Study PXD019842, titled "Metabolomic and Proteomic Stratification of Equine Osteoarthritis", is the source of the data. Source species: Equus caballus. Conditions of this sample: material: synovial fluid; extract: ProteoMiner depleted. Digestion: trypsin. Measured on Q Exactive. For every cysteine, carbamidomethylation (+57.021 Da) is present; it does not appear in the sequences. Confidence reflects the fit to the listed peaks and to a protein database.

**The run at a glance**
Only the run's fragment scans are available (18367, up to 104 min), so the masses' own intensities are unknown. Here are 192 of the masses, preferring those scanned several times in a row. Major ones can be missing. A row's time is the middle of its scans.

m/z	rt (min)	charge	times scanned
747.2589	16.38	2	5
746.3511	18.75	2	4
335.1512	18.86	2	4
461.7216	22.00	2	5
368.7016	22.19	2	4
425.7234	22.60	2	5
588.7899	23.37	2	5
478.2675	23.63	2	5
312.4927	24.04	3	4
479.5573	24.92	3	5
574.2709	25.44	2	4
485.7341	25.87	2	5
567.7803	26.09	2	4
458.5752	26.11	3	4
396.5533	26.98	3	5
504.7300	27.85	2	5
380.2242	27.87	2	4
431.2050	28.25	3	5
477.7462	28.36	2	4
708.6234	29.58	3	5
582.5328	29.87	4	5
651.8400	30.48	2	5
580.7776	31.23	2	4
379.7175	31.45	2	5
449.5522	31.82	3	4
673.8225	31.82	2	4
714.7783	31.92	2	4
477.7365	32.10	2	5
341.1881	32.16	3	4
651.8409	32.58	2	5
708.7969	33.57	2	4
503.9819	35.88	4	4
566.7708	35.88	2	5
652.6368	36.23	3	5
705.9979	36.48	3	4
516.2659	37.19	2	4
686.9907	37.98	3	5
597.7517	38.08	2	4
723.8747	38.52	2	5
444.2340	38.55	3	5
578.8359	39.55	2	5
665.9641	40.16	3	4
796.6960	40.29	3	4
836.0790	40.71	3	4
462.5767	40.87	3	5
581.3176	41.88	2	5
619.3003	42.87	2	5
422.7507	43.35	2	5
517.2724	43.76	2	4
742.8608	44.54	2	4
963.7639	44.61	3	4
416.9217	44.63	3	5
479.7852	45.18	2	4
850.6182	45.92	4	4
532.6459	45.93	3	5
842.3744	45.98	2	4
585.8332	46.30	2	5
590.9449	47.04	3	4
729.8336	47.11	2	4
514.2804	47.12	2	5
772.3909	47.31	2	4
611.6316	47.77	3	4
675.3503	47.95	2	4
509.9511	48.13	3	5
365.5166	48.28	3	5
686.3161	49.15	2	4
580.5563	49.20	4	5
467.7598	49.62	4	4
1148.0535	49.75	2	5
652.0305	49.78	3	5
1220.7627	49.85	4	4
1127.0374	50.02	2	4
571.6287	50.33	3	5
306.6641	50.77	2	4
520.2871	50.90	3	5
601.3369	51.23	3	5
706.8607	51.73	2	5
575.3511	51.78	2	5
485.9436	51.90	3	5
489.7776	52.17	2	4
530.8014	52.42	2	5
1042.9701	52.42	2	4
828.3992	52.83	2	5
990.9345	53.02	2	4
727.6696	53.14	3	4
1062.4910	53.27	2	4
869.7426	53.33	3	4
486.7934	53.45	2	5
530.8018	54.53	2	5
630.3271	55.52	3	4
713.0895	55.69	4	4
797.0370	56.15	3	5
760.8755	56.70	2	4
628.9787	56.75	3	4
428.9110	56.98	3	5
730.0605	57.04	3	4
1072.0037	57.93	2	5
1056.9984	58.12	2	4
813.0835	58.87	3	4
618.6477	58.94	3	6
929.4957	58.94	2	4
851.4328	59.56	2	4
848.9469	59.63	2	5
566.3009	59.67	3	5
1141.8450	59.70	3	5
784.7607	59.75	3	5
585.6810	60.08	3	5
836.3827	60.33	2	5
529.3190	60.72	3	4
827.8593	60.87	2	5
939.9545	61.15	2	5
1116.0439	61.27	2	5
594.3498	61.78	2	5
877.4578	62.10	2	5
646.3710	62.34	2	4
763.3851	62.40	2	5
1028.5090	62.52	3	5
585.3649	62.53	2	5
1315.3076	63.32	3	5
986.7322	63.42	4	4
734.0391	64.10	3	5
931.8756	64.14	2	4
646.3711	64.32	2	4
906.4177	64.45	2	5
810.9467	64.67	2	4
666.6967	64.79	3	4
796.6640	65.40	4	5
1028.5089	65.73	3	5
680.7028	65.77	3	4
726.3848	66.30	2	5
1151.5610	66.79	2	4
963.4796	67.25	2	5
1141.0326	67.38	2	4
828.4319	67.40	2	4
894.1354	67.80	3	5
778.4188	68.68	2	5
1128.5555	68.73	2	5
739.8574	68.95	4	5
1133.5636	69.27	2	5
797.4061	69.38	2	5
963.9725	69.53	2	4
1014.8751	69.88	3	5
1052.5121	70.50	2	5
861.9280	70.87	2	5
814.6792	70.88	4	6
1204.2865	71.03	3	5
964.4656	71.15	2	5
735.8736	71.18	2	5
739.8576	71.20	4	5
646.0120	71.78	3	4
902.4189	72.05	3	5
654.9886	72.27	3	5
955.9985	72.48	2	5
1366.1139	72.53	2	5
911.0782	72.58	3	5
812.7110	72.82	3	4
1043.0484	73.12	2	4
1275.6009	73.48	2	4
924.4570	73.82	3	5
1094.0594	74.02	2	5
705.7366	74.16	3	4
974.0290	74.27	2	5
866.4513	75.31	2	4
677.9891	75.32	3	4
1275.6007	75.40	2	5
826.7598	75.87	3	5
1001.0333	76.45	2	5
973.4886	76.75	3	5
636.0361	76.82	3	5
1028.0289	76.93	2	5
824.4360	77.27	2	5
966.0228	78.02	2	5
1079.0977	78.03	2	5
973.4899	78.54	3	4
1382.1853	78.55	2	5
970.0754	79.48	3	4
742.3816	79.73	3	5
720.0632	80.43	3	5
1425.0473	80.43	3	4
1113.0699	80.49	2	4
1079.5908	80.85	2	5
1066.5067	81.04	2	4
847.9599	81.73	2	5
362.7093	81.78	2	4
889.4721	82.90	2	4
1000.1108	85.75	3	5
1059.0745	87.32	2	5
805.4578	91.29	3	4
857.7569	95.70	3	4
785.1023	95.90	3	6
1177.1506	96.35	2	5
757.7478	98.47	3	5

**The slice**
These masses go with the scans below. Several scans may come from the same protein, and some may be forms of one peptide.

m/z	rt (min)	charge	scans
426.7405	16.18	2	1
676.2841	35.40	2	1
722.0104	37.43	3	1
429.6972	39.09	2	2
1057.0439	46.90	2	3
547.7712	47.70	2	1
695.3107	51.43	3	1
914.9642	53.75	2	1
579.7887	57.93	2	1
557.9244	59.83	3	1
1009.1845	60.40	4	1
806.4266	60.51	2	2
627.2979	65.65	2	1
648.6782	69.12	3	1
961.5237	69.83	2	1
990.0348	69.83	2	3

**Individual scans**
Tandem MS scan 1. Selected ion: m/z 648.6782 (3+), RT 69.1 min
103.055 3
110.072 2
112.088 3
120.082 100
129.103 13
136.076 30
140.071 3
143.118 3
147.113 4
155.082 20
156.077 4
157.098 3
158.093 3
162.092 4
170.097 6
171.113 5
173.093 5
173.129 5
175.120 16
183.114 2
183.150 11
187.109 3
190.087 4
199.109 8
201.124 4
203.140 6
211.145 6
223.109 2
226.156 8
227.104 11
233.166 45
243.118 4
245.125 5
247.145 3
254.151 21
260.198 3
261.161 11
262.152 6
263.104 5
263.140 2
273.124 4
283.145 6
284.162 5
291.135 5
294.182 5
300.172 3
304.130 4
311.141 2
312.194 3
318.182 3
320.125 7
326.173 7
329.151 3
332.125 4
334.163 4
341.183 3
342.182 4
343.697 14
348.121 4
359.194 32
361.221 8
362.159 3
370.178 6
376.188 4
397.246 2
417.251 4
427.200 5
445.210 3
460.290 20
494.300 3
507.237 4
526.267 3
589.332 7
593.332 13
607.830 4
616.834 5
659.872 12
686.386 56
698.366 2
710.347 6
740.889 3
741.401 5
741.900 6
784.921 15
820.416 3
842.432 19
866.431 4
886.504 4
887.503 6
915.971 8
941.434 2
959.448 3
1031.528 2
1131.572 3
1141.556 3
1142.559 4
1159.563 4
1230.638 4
Rank 1: no peptide assigned

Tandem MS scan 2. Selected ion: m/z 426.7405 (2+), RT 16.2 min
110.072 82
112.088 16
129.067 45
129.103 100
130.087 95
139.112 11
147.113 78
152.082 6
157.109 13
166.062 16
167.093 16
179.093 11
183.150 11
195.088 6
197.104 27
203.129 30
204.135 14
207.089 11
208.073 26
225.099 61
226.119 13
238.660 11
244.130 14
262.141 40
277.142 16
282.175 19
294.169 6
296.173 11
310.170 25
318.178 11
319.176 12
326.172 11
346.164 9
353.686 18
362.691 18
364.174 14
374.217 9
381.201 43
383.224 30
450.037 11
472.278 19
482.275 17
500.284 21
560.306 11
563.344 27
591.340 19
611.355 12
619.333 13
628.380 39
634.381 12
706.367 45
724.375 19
Rank 1: SHRPLDK
Posterior probability: 0.98
Fragment annotation:
immonium H 110.07
immonium R-NH3 112.09
y1-H2O 129.10
y1-NH3 130.09
y1 147.11
a2 197.10
b2-H2O 207.09
b2 225.10
y2-H2O 244.13
y2 262.14
int HR 294.17
b5²⁺ 296.17
int PLD 326.17
b6²⁺ 353.69
b3-NH3 364.17
y6-H2O²⁺ 374.22
b3 381.20
y6²⁺ 383.22
y4 472.28
int RPLD 482.28
a5 563.34
b5 591.34
y5-NH3 611.36
y5 628.38
b6 706.37

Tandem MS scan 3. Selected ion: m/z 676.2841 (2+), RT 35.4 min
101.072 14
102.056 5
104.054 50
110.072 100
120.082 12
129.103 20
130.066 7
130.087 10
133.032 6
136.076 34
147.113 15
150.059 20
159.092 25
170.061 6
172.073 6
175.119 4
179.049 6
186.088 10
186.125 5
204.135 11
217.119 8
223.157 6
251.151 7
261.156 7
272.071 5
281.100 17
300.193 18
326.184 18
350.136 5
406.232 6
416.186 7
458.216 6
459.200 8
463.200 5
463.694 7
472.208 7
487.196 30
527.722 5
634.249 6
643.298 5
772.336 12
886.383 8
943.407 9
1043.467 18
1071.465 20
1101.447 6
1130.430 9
Rank 1: WDRQGENGQMM
Posterior probability: 0.99
Fragment annotation:
immonium Q 101.07
immonium E 102.06
immonium M 104.05
y1 150.06
immonium W 159.09
y2 281.10
b3 458.22
b8-H2O²⁺ 463.20
b8-NH3²⁺ 463.69
b8²⁺ 472.21
b9-NH3²⁺ 527.72
b5 643.30
b6 772.34
b7 886.38
b8 943.41
a9 1043.47
b9 1071.47

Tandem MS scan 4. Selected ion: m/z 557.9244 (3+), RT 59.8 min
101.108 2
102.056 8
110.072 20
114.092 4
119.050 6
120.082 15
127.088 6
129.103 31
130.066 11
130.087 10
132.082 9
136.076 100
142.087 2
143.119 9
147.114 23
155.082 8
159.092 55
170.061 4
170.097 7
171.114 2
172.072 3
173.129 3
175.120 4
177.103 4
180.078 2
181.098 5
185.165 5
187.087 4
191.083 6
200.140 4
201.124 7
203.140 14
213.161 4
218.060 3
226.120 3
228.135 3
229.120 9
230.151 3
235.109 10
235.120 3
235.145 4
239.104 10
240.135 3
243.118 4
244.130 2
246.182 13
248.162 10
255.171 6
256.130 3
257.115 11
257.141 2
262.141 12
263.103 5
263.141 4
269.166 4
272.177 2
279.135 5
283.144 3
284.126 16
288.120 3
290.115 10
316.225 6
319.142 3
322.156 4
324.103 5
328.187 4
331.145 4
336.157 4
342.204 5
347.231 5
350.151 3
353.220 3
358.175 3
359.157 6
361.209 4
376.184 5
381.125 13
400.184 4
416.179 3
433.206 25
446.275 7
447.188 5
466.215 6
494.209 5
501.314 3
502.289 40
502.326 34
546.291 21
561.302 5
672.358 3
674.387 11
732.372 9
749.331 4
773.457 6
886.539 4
Rank 1: YCGLPGEYWLGNDK
Posterior probability: 0.99
Fragment annotation:
immonium K 101.11
immonium E 102.06
y1-H2O 129.10
y1-NH3 130.09
immonium Y 136.08
y1 147.11
immonium W 159.09
y2-H2O 244.13
y2 262.14
int PGE 284.13
b2 324.10
int CGL 331.15
y3-H2O 358.18
y3-NH3 359.16
y3 376.18
b3 381.13
int LGND 400.18
y4-NH3 416.18
y4 433.21
int PGEY 447.19
a4 466.22
b4 494.21
y5 546.29
y6 732.37

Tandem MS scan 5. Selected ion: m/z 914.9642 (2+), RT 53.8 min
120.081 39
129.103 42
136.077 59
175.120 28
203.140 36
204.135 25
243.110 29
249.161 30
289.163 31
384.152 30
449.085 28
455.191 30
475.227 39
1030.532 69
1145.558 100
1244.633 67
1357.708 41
Rank 1: GTAGNALVDGASQLVGENR
Posterior probability: 0.90
Fragment annotation:
y1 175.12
int AGN 243.11
y2 289.16
b5-NH3 384.15
b6-NH3 455.19
y4 475.23
y10 1030.53
y11 1145.56
y12 1244.63
y13 1357.71

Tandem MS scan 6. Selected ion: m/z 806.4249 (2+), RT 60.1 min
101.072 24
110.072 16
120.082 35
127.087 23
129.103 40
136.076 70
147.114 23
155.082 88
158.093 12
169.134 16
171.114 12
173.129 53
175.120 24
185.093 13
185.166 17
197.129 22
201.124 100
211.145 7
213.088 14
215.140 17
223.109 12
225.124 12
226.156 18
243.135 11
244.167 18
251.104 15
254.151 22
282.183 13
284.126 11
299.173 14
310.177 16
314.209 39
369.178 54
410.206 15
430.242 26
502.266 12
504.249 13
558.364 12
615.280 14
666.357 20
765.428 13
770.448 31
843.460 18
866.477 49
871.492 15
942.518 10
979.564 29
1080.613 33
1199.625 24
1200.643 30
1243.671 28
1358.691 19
Rank 1: PGVDYTITVYAVTGR
Posterior probability: 0.99
Fragment annotation:
a2 127.09
immonium Y 136.08
b2 155.08
y1-NH3 158.09
y1 175.12
a3 226.16
b3 254.15
int ITV 314.21
b4 369.18
b6-H2O 615.28
y6 666.36
y7 765.43
y8 866.48
y9 979.56
y10 1080.61
y11 1243.67
y12 1358.69

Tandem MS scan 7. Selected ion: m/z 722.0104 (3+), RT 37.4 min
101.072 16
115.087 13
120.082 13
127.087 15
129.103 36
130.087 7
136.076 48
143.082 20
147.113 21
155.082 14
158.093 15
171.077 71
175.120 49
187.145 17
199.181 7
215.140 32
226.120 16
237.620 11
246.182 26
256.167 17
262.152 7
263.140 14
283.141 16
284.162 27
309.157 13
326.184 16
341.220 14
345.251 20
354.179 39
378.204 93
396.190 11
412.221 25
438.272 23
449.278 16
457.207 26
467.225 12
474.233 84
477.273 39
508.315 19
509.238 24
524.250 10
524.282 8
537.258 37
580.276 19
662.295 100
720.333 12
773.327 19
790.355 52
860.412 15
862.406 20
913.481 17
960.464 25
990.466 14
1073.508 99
Rank 1: GPAGAP[Oxidation]GPP[Oxidation]GAAGTP[Oxidation]GLQGMP[Oxidation]GER
Posterior probability: 0.70
Fragment annotation:
immonium Q 101.07
int AA-CO 115.09
a2 127.09
int AA 143.08
b2 155.08
y1-NH3 158.09
int P[Oxidation]G 171.08
y1 175.12
b3 226.12
y4²⁺ 237.62
b4 283.14
int P[Oxidation]GL 284.16
a5 326.18
b5 354.18
int P[Oxidation]GLQ 412.22
y4-NH3 457.21
b6 467.23
y4 474.23
int P[Oxidation]GPP[Oxidation]GA 509.24
b7 524.25
y10²⁺ 537.26
y6 662.30
y7-NH3 773.33
y7 790.36
b11 862.41
y9 960.46
b13 990.47
y10 1073.51

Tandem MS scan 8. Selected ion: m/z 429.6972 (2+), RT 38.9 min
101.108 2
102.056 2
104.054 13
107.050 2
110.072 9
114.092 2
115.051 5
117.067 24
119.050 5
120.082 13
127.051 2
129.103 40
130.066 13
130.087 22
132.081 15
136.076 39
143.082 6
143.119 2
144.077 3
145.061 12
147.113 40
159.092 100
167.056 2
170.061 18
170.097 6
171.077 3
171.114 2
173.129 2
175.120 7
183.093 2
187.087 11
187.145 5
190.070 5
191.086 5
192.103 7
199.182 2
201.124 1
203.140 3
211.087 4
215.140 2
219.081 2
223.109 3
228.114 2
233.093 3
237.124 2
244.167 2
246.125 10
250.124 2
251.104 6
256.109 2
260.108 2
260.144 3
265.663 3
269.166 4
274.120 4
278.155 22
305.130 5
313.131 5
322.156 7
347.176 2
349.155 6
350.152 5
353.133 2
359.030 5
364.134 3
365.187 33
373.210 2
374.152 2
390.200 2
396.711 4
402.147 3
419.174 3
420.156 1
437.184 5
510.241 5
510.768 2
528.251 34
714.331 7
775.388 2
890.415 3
Rank 1: GSWYSMK
Posterior probability: 0.99
Fragment annotation:
immonium K 101.11
immonium M 104.05
a2 117.07
b2-H2O 127.05
y1-H2O 129.10
y1-NH3 130.09
immonium Y 136.08
b2 145.06
y1 147.11
immonium W 159.09
int SM-CO 191.09
int SM 219.08
int YS-CO 223.11
int YS-H2O 233.09
int SW-CO 246.13
int YS 251.10
int SW-H2O 256.11
y2-H2O 260.14
int SW 274.12
y2 278.16
b3-H2O 313.13
int WY-CO 322.16
y3-H2O 347.18
y5-NH3²⁺ 349.16
int WY 350.15
y3 365.19
int SWY-H2O 419.17
int SWY 437.18
y4-H2O 510.24
y4 528.25
y5 714.33

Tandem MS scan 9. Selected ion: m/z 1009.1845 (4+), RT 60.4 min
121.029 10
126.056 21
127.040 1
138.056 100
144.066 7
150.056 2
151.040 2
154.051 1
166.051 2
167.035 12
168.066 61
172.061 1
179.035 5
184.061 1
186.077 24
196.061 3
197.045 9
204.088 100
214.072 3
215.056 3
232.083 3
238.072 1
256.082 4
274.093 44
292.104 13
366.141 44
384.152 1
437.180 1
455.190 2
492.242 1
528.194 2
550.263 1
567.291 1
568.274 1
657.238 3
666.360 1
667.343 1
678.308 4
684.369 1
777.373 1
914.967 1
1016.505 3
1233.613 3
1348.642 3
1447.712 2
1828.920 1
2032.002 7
Rank 1: no reliable match

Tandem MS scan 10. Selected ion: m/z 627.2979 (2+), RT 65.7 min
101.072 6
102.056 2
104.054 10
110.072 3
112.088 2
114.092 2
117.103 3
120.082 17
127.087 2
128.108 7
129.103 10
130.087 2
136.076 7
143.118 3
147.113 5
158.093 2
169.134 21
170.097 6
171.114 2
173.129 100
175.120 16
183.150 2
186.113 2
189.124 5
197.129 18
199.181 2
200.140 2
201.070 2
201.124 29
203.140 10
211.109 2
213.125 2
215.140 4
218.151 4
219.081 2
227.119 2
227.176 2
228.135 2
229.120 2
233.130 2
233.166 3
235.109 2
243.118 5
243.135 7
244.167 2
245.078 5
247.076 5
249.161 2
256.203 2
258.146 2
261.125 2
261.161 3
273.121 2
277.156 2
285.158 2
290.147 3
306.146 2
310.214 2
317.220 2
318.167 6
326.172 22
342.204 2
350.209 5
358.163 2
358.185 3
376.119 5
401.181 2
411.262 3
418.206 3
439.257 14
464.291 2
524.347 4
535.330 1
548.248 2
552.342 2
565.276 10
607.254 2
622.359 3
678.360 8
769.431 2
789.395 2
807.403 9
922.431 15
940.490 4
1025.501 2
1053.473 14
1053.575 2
Rank 1: SIMDELFQDR
Posterior probability: 0.99
Fragment annotation:
immonium Q 101.07
immonium E 102.06
immonium M 104.05
immonium R-NH3 112.09
immonium F 120.08
y1-NH3 158.09
a2 173.13
y1 175.12
b2 201.12
int EL-CO 215.14
int MD-CO 219.08
int LF-CO 233.17
int EL 243.14
int DE 245.08
int MD 247.08
int LF 261.16
y2-NH3 273.12
y2 290.15
int DEL 358.16
int MDE 376.12
y3-NH3 401.18
y3 418.21
y4-NH3 548.25
y4 565.28
y5 678.36
y6-H2O 789.40
y6 807.40
y7 922.43
y8 1053.47

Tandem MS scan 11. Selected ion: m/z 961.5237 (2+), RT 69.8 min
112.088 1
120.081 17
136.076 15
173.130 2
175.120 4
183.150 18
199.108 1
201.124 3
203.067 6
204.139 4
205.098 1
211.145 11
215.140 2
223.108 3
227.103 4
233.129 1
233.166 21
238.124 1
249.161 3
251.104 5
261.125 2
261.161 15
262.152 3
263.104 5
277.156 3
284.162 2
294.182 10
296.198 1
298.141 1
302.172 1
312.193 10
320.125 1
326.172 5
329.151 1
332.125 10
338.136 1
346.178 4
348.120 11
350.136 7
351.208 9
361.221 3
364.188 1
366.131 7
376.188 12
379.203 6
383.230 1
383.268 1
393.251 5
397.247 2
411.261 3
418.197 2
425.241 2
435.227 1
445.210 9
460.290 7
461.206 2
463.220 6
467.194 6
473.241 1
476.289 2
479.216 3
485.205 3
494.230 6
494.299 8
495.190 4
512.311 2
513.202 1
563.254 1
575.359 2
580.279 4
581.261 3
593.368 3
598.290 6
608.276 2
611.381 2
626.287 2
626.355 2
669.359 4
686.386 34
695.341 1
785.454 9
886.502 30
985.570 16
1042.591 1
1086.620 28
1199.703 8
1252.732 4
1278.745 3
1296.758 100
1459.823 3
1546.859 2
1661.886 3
Rank 1: LFDSYPITVTVPEVVSR
Posterior probability: 0.99
Fragment annotation:
immonium R-NH3 112.09
immonium F 120.08
immonium Y 136.08
int TV-CO 173.13
y1 175.12
int PI-CO 183.15
int PE-CO 199.11
int TV 201.12
int DS 203.07
int PI 211.15
int IT 215.14
int SY-CO 223.11
int PE 227.10
int YP-CO 233.13
a2 233.17
int SY 251.10
int YP 261.13
b2 261.16
y2 262.15
int FD 263.10
int TVT-H2O 284.16
int PIT-H2O 294.18
int TVT 302.17
int PIT 312.19
int VPE 326.17
int FDS-H2O 332.13
int DSY-H2O 348.12
int FDS 350.14
y3 361.22
int DSY 366.13
b3 376.19
int VTVP 397.25
int PITV 411.26
int VPEV 425.24
a4 435.23
b4-H2O 445.21
y4 460.29
b4 463.22
int PITVT 512.31
int FDSY 513.20
a5 598.29
b5-H2O 608.28
int PITVTV 611.38
b5 626.29
y6-NH3 669.36
y6 686.39
y7 785.45
y8 886.50
y9 985.57
y10 1086.62
y11 1199.70
y12-H2O 1278.75
y12 1296.76
y13 1459.82
y14 1546.86
y15 1661.89

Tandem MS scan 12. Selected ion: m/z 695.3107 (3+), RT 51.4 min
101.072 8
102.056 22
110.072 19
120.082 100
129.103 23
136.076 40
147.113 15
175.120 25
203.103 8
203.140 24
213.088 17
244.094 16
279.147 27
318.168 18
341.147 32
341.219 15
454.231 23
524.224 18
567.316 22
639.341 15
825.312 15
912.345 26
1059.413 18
Rank 1: LPDQLPMTEFSEGDN[Ammonia-loss]HDR
Posterior probability: 0.35
Fragment annotation:
immonium Q 101.07
immonium E 102.06
immonium H 110.07
immonium F 120.08
y1 175.12
int PD 213.09
int DQ 244.09
int PDQ 341.15
b4 454.23
y4 524.22
b5 567.32
y7 825.31
y8 912.35
y9 1059.41

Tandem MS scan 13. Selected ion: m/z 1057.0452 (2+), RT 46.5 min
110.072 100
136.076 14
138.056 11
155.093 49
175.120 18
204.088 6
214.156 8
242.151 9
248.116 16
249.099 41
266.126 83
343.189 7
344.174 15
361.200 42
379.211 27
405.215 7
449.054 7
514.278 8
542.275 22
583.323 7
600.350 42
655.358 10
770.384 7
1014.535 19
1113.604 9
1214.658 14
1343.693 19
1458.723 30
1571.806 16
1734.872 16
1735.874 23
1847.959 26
Rank 1: HQLYIDETVNSNVPTNIR
Posterior probability: 0.99
Fragment annotation:
immonium H 110.07
immonium Y 136.08
y1 175.12
int QL-CO 214.16
int QL 242.15
b2-H2O 248.12
b2-NH3 249.10
b2 266.13
b3-H2O 361.20
b3 379.21
int QLY 405.22
a4 514.28
b4 542.28
y5-NH3 583.32
y5 600.35
b5 655.36
b6 770.38
y9 1014.54
y10 1113.60
y11 1214.66
y12 1343.69
y13 1458.72
y14 1571.81
y15 1734.87
y15 M+1 1735.87
y16 1847.96

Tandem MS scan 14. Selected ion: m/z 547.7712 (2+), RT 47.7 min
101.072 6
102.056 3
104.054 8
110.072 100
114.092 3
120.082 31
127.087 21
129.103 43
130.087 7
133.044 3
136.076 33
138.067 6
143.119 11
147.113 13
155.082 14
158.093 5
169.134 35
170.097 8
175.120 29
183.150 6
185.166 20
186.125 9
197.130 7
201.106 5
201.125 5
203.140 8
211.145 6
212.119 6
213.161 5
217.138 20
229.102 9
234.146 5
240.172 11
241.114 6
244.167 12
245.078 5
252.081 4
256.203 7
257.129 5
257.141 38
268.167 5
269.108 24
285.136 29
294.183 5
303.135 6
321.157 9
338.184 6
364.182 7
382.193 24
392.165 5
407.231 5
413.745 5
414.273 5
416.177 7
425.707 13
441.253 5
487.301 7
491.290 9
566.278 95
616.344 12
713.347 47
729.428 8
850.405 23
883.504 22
Rank 1: IMHFPMYR
Posterior probability: 0.99
Fragment annotation:
immonium M 104.05
immonium H 110.07
immonium F 120.08
immonium Y 136.08
y1-NH3 158.09
y1 175.12
int PM-CO 201.11
a2 217.14
int PM 229.10
int MH-CO 241.11
int HF-CO 257.14
int MH 269.11
int HF 285.14
y2-NH3 321.16
y2 338.18
b3-H2O 364.18
b3 382.19
int PMY 392.17
int MHF 416.18
y6²⁺ 425.71
y4 566.28
y5 713.35
y6 850.41

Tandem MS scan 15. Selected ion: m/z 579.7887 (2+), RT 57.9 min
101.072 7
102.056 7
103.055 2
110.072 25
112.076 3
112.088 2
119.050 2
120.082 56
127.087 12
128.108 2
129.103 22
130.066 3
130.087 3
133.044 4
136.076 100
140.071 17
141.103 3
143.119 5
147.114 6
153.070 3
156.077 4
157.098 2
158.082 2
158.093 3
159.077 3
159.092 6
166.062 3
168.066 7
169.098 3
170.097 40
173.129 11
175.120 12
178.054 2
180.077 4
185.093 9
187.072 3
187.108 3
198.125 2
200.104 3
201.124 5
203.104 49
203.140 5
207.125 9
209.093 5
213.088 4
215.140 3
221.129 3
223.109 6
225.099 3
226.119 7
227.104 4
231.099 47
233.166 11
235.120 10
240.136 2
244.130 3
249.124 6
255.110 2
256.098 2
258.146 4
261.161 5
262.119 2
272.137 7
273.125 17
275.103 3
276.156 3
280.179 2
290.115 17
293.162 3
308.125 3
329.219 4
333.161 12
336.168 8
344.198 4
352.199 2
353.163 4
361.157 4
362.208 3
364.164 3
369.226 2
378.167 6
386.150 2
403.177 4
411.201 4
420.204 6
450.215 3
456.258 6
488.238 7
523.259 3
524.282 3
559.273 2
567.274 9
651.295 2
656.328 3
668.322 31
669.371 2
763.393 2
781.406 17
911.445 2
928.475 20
Rank 1: TEFLTFMNR
Posterior probability: 0.99
Fragment annotation:
immonium E 102.06
immonium R-NH3 112.09
immonium F 120.08
y1-NH3 158.09
y1 175.12
a2 203.10
b2-H2O 213.09
b2 231.10
y2-NH3 272.14
int FLT-H2O 344.20
int FLT 362.21
b3 378.17
y3-NH3 403.18
y3 420.20
y4 567.27
y5-NH3 651.30
y5 668.32
y6-H2O 763.39
y6 781.41
y7-NH3 911.45
y7 928.48

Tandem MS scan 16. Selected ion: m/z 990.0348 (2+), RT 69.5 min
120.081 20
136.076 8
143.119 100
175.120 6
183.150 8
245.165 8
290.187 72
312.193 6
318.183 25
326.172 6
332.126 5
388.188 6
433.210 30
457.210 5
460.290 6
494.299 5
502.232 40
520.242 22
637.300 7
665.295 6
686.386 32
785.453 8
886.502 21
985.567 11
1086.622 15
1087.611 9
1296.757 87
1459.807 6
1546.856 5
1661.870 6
Rank 1: no reliable match

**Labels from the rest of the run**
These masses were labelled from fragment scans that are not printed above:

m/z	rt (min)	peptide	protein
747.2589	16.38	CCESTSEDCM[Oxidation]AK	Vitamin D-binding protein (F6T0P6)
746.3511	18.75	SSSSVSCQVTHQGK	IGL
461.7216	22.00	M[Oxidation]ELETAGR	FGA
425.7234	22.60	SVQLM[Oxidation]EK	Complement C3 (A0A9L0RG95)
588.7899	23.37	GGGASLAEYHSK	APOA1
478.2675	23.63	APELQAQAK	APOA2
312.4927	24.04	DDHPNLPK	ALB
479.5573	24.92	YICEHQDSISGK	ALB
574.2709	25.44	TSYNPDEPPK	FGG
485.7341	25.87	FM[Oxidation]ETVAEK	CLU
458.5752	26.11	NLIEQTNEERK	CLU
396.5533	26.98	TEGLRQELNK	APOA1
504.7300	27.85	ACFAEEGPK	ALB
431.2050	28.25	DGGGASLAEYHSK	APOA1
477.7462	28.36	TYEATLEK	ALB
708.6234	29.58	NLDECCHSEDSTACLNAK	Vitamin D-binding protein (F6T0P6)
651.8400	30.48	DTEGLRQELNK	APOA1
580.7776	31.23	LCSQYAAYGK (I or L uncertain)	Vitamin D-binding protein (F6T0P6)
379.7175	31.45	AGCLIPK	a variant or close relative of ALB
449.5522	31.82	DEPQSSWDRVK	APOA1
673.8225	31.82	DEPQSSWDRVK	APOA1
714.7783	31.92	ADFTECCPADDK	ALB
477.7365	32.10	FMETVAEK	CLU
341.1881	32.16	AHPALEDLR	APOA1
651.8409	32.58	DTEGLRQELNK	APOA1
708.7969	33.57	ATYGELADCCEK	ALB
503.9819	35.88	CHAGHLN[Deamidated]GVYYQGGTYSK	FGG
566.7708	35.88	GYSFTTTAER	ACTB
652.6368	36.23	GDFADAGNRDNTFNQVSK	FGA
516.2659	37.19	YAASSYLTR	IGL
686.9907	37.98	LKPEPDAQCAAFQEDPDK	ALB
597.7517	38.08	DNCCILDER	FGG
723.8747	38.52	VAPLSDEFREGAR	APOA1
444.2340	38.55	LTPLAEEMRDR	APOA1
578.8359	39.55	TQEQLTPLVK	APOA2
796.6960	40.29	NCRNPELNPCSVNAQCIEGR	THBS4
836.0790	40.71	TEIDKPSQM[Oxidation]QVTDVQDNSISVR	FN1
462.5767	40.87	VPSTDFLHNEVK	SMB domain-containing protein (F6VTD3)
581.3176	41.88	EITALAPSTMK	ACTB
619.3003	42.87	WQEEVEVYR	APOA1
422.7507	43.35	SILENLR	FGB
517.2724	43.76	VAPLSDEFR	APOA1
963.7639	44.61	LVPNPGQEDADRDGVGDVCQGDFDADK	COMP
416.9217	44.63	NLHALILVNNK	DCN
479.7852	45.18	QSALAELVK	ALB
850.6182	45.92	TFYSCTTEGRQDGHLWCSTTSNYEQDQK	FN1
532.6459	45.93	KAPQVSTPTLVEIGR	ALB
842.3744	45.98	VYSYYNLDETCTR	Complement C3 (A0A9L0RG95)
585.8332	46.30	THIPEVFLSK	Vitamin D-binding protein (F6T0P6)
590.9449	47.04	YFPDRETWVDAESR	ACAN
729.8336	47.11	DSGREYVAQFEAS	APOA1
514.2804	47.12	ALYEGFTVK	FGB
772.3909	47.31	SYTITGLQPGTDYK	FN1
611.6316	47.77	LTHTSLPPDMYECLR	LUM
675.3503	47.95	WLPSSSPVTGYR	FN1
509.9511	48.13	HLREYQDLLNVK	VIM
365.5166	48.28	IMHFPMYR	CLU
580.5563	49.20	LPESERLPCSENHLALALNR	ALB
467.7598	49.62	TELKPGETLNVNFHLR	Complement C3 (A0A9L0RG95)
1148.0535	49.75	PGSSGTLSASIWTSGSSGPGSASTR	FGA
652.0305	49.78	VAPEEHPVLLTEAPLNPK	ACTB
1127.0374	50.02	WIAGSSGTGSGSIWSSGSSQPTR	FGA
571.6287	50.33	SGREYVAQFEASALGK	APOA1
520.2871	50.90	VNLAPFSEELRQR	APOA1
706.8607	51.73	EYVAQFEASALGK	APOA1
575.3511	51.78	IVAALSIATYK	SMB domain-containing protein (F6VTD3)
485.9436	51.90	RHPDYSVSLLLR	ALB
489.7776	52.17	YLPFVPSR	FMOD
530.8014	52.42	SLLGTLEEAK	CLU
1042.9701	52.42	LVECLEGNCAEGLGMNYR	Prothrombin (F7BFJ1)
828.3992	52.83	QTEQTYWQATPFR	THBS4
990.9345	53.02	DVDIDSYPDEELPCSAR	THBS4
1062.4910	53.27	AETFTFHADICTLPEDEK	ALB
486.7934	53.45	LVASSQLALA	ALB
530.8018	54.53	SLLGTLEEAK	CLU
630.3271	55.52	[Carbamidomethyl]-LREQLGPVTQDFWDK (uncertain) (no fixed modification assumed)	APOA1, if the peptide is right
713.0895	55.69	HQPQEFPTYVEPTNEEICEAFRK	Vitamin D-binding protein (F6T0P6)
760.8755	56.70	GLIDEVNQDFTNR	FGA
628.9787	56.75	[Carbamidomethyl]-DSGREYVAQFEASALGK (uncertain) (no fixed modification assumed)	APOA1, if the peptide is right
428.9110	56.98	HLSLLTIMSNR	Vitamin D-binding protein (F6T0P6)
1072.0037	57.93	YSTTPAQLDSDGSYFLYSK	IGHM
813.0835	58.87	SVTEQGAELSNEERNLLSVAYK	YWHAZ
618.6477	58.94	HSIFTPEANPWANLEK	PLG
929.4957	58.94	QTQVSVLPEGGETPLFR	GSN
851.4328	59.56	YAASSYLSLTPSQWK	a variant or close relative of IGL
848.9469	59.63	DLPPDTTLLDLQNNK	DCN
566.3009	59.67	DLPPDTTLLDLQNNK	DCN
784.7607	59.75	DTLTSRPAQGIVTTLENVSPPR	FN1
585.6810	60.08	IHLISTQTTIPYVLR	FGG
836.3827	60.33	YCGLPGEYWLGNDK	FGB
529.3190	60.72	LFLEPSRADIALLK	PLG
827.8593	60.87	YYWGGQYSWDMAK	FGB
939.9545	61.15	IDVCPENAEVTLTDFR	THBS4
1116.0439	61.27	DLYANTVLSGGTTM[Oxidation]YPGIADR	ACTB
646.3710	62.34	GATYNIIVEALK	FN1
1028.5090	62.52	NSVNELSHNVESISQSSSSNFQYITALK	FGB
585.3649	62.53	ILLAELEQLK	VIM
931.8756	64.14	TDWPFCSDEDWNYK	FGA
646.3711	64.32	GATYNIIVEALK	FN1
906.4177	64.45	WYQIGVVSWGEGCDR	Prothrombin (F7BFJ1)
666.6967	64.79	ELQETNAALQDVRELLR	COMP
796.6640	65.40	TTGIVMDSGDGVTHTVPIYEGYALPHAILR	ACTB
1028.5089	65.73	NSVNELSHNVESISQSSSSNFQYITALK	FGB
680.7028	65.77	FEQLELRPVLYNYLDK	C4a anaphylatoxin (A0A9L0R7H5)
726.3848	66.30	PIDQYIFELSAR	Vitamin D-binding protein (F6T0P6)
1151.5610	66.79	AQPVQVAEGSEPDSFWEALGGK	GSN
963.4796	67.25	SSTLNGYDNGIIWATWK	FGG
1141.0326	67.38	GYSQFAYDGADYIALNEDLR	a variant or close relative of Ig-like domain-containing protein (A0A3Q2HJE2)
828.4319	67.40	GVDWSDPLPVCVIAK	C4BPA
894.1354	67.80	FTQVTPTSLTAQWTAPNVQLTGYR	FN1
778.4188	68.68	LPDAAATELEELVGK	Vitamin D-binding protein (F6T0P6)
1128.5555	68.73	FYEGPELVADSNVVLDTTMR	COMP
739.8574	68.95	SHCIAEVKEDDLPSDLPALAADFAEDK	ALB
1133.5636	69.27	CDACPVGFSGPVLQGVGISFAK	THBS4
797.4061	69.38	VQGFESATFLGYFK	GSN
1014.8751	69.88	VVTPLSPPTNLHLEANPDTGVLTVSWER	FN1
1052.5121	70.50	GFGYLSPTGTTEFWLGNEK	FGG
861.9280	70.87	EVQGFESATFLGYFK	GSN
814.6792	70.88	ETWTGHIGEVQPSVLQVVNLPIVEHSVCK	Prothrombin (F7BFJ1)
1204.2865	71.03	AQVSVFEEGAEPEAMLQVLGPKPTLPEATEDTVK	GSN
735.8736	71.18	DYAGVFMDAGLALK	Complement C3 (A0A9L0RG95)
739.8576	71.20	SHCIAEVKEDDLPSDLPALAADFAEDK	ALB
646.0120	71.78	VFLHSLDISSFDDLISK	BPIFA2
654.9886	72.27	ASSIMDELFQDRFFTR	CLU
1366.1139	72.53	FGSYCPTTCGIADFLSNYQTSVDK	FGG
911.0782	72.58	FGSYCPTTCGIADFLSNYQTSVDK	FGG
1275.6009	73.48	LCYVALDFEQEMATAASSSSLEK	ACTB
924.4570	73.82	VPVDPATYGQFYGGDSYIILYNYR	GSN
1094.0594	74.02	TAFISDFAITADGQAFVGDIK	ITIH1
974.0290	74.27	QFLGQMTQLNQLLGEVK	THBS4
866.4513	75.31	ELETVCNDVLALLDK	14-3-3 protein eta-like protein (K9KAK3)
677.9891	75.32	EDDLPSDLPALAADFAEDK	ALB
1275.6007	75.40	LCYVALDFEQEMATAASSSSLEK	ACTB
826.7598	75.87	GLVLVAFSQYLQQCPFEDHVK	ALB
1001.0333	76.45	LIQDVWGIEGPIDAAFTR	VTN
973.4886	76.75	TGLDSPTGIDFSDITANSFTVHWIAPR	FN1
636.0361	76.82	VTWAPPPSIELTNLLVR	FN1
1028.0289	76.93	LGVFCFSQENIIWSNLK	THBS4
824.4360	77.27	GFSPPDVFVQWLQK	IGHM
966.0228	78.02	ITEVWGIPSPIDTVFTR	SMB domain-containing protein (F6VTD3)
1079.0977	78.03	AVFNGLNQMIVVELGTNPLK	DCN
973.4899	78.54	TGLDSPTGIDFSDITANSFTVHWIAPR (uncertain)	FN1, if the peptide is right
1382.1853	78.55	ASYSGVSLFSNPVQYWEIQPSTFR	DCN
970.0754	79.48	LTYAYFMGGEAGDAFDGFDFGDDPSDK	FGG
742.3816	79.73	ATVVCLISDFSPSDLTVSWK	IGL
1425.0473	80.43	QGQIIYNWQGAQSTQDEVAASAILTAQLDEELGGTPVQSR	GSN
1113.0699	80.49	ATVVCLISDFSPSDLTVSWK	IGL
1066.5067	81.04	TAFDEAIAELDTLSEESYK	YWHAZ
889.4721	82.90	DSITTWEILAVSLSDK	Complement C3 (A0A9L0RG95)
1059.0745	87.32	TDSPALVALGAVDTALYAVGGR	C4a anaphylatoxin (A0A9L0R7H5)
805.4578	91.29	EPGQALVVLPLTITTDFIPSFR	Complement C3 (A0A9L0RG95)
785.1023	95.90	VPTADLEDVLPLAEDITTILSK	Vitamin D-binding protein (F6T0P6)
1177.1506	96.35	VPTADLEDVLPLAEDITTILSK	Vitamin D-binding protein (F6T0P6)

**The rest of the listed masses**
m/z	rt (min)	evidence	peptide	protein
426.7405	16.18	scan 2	SHRPLDK	FGB
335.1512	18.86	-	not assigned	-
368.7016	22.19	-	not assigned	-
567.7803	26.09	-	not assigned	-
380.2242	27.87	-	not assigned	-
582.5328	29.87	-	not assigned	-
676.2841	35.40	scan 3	WDRQGENGQMM	FN1
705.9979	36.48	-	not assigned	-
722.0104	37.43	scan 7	GPAGAP[Oxidation]GPP[Oxidation]GAAGTP[Oxidation]GLQGMP[Oxidation]GER (uncertain)	COL3A1, if the peptide is right
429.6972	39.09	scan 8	GSWYSMK	FGB
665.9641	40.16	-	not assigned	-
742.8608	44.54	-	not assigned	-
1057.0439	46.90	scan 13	HQLYIDETVNSNVPTNIR	FGB
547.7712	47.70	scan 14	IMHFPMYR	CLU
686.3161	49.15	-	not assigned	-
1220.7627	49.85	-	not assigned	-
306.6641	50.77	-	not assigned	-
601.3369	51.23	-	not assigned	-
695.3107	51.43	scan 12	LPDQLPMTEFSEGDN[Ammonia-loss]HDR (only a guess)	CLU, if the peptide is right
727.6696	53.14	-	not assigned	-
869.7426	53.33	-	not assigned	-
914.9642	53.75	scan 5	GTAGNALVDGASQLVGENR	FGB
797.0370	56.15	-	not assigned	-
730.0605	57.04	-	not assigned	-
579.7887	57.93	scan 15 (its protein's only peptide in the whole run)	TEFLTFMNR	S100A11 (rests on one peptide)
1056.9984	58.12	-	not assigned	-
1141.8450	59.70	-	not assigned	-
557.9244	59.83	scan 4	YCGLPGEYWLGNDK	FGB
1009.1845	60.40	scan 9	not assigned	-
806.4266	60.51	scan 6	PGVDYTITVYAVTGR	FN1
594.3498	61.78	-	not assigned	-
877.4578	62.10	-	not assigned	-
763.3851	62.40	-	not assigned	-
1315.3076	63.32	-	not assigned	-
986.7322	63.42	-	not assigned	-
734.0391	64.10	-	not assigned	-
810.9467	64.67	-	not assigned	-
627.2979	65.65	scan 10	SIMDELFQDR	CLU
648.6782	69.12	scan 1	not assigned	-
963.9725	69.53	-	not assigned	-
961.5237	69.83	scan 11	LFDSYPITVTVPEVVSR	CLU
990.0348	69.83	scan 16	not assigned	-
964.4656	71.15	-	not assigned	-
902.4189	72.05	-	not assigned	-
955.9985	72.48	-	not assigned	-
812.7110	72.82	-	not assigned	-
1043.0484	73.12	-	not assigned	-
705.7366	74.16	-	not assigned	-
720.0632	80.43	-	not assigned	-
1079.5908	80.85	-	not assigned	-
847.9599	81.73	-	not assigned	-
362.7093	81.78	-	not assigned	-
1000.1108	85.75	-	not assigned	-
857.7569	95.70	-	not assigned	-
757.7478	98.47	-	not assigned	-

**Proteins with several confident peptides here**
- Scans 2, 4, 5, 8 and 13: 5 peptides of Fibrinogen beta chain (FGB, F6PH38). These scans cover residues 49-55, 183-200, 319-332, 381-399 and 476-482 of its 495 residues.
- Scans 3 and 6: 2 peptides of Fibronectin (FN1, Q28377). These scans cover residues 1601-1615 and 2355-2365 of its 2477 residues.
- Scans 10, 11 and 14: 3 peptides of Clusterin (CLU, Q29482). These scans cover residues 184-193, 229-236 and 409-425 of its 449 residues. Scan 12 may belong here too.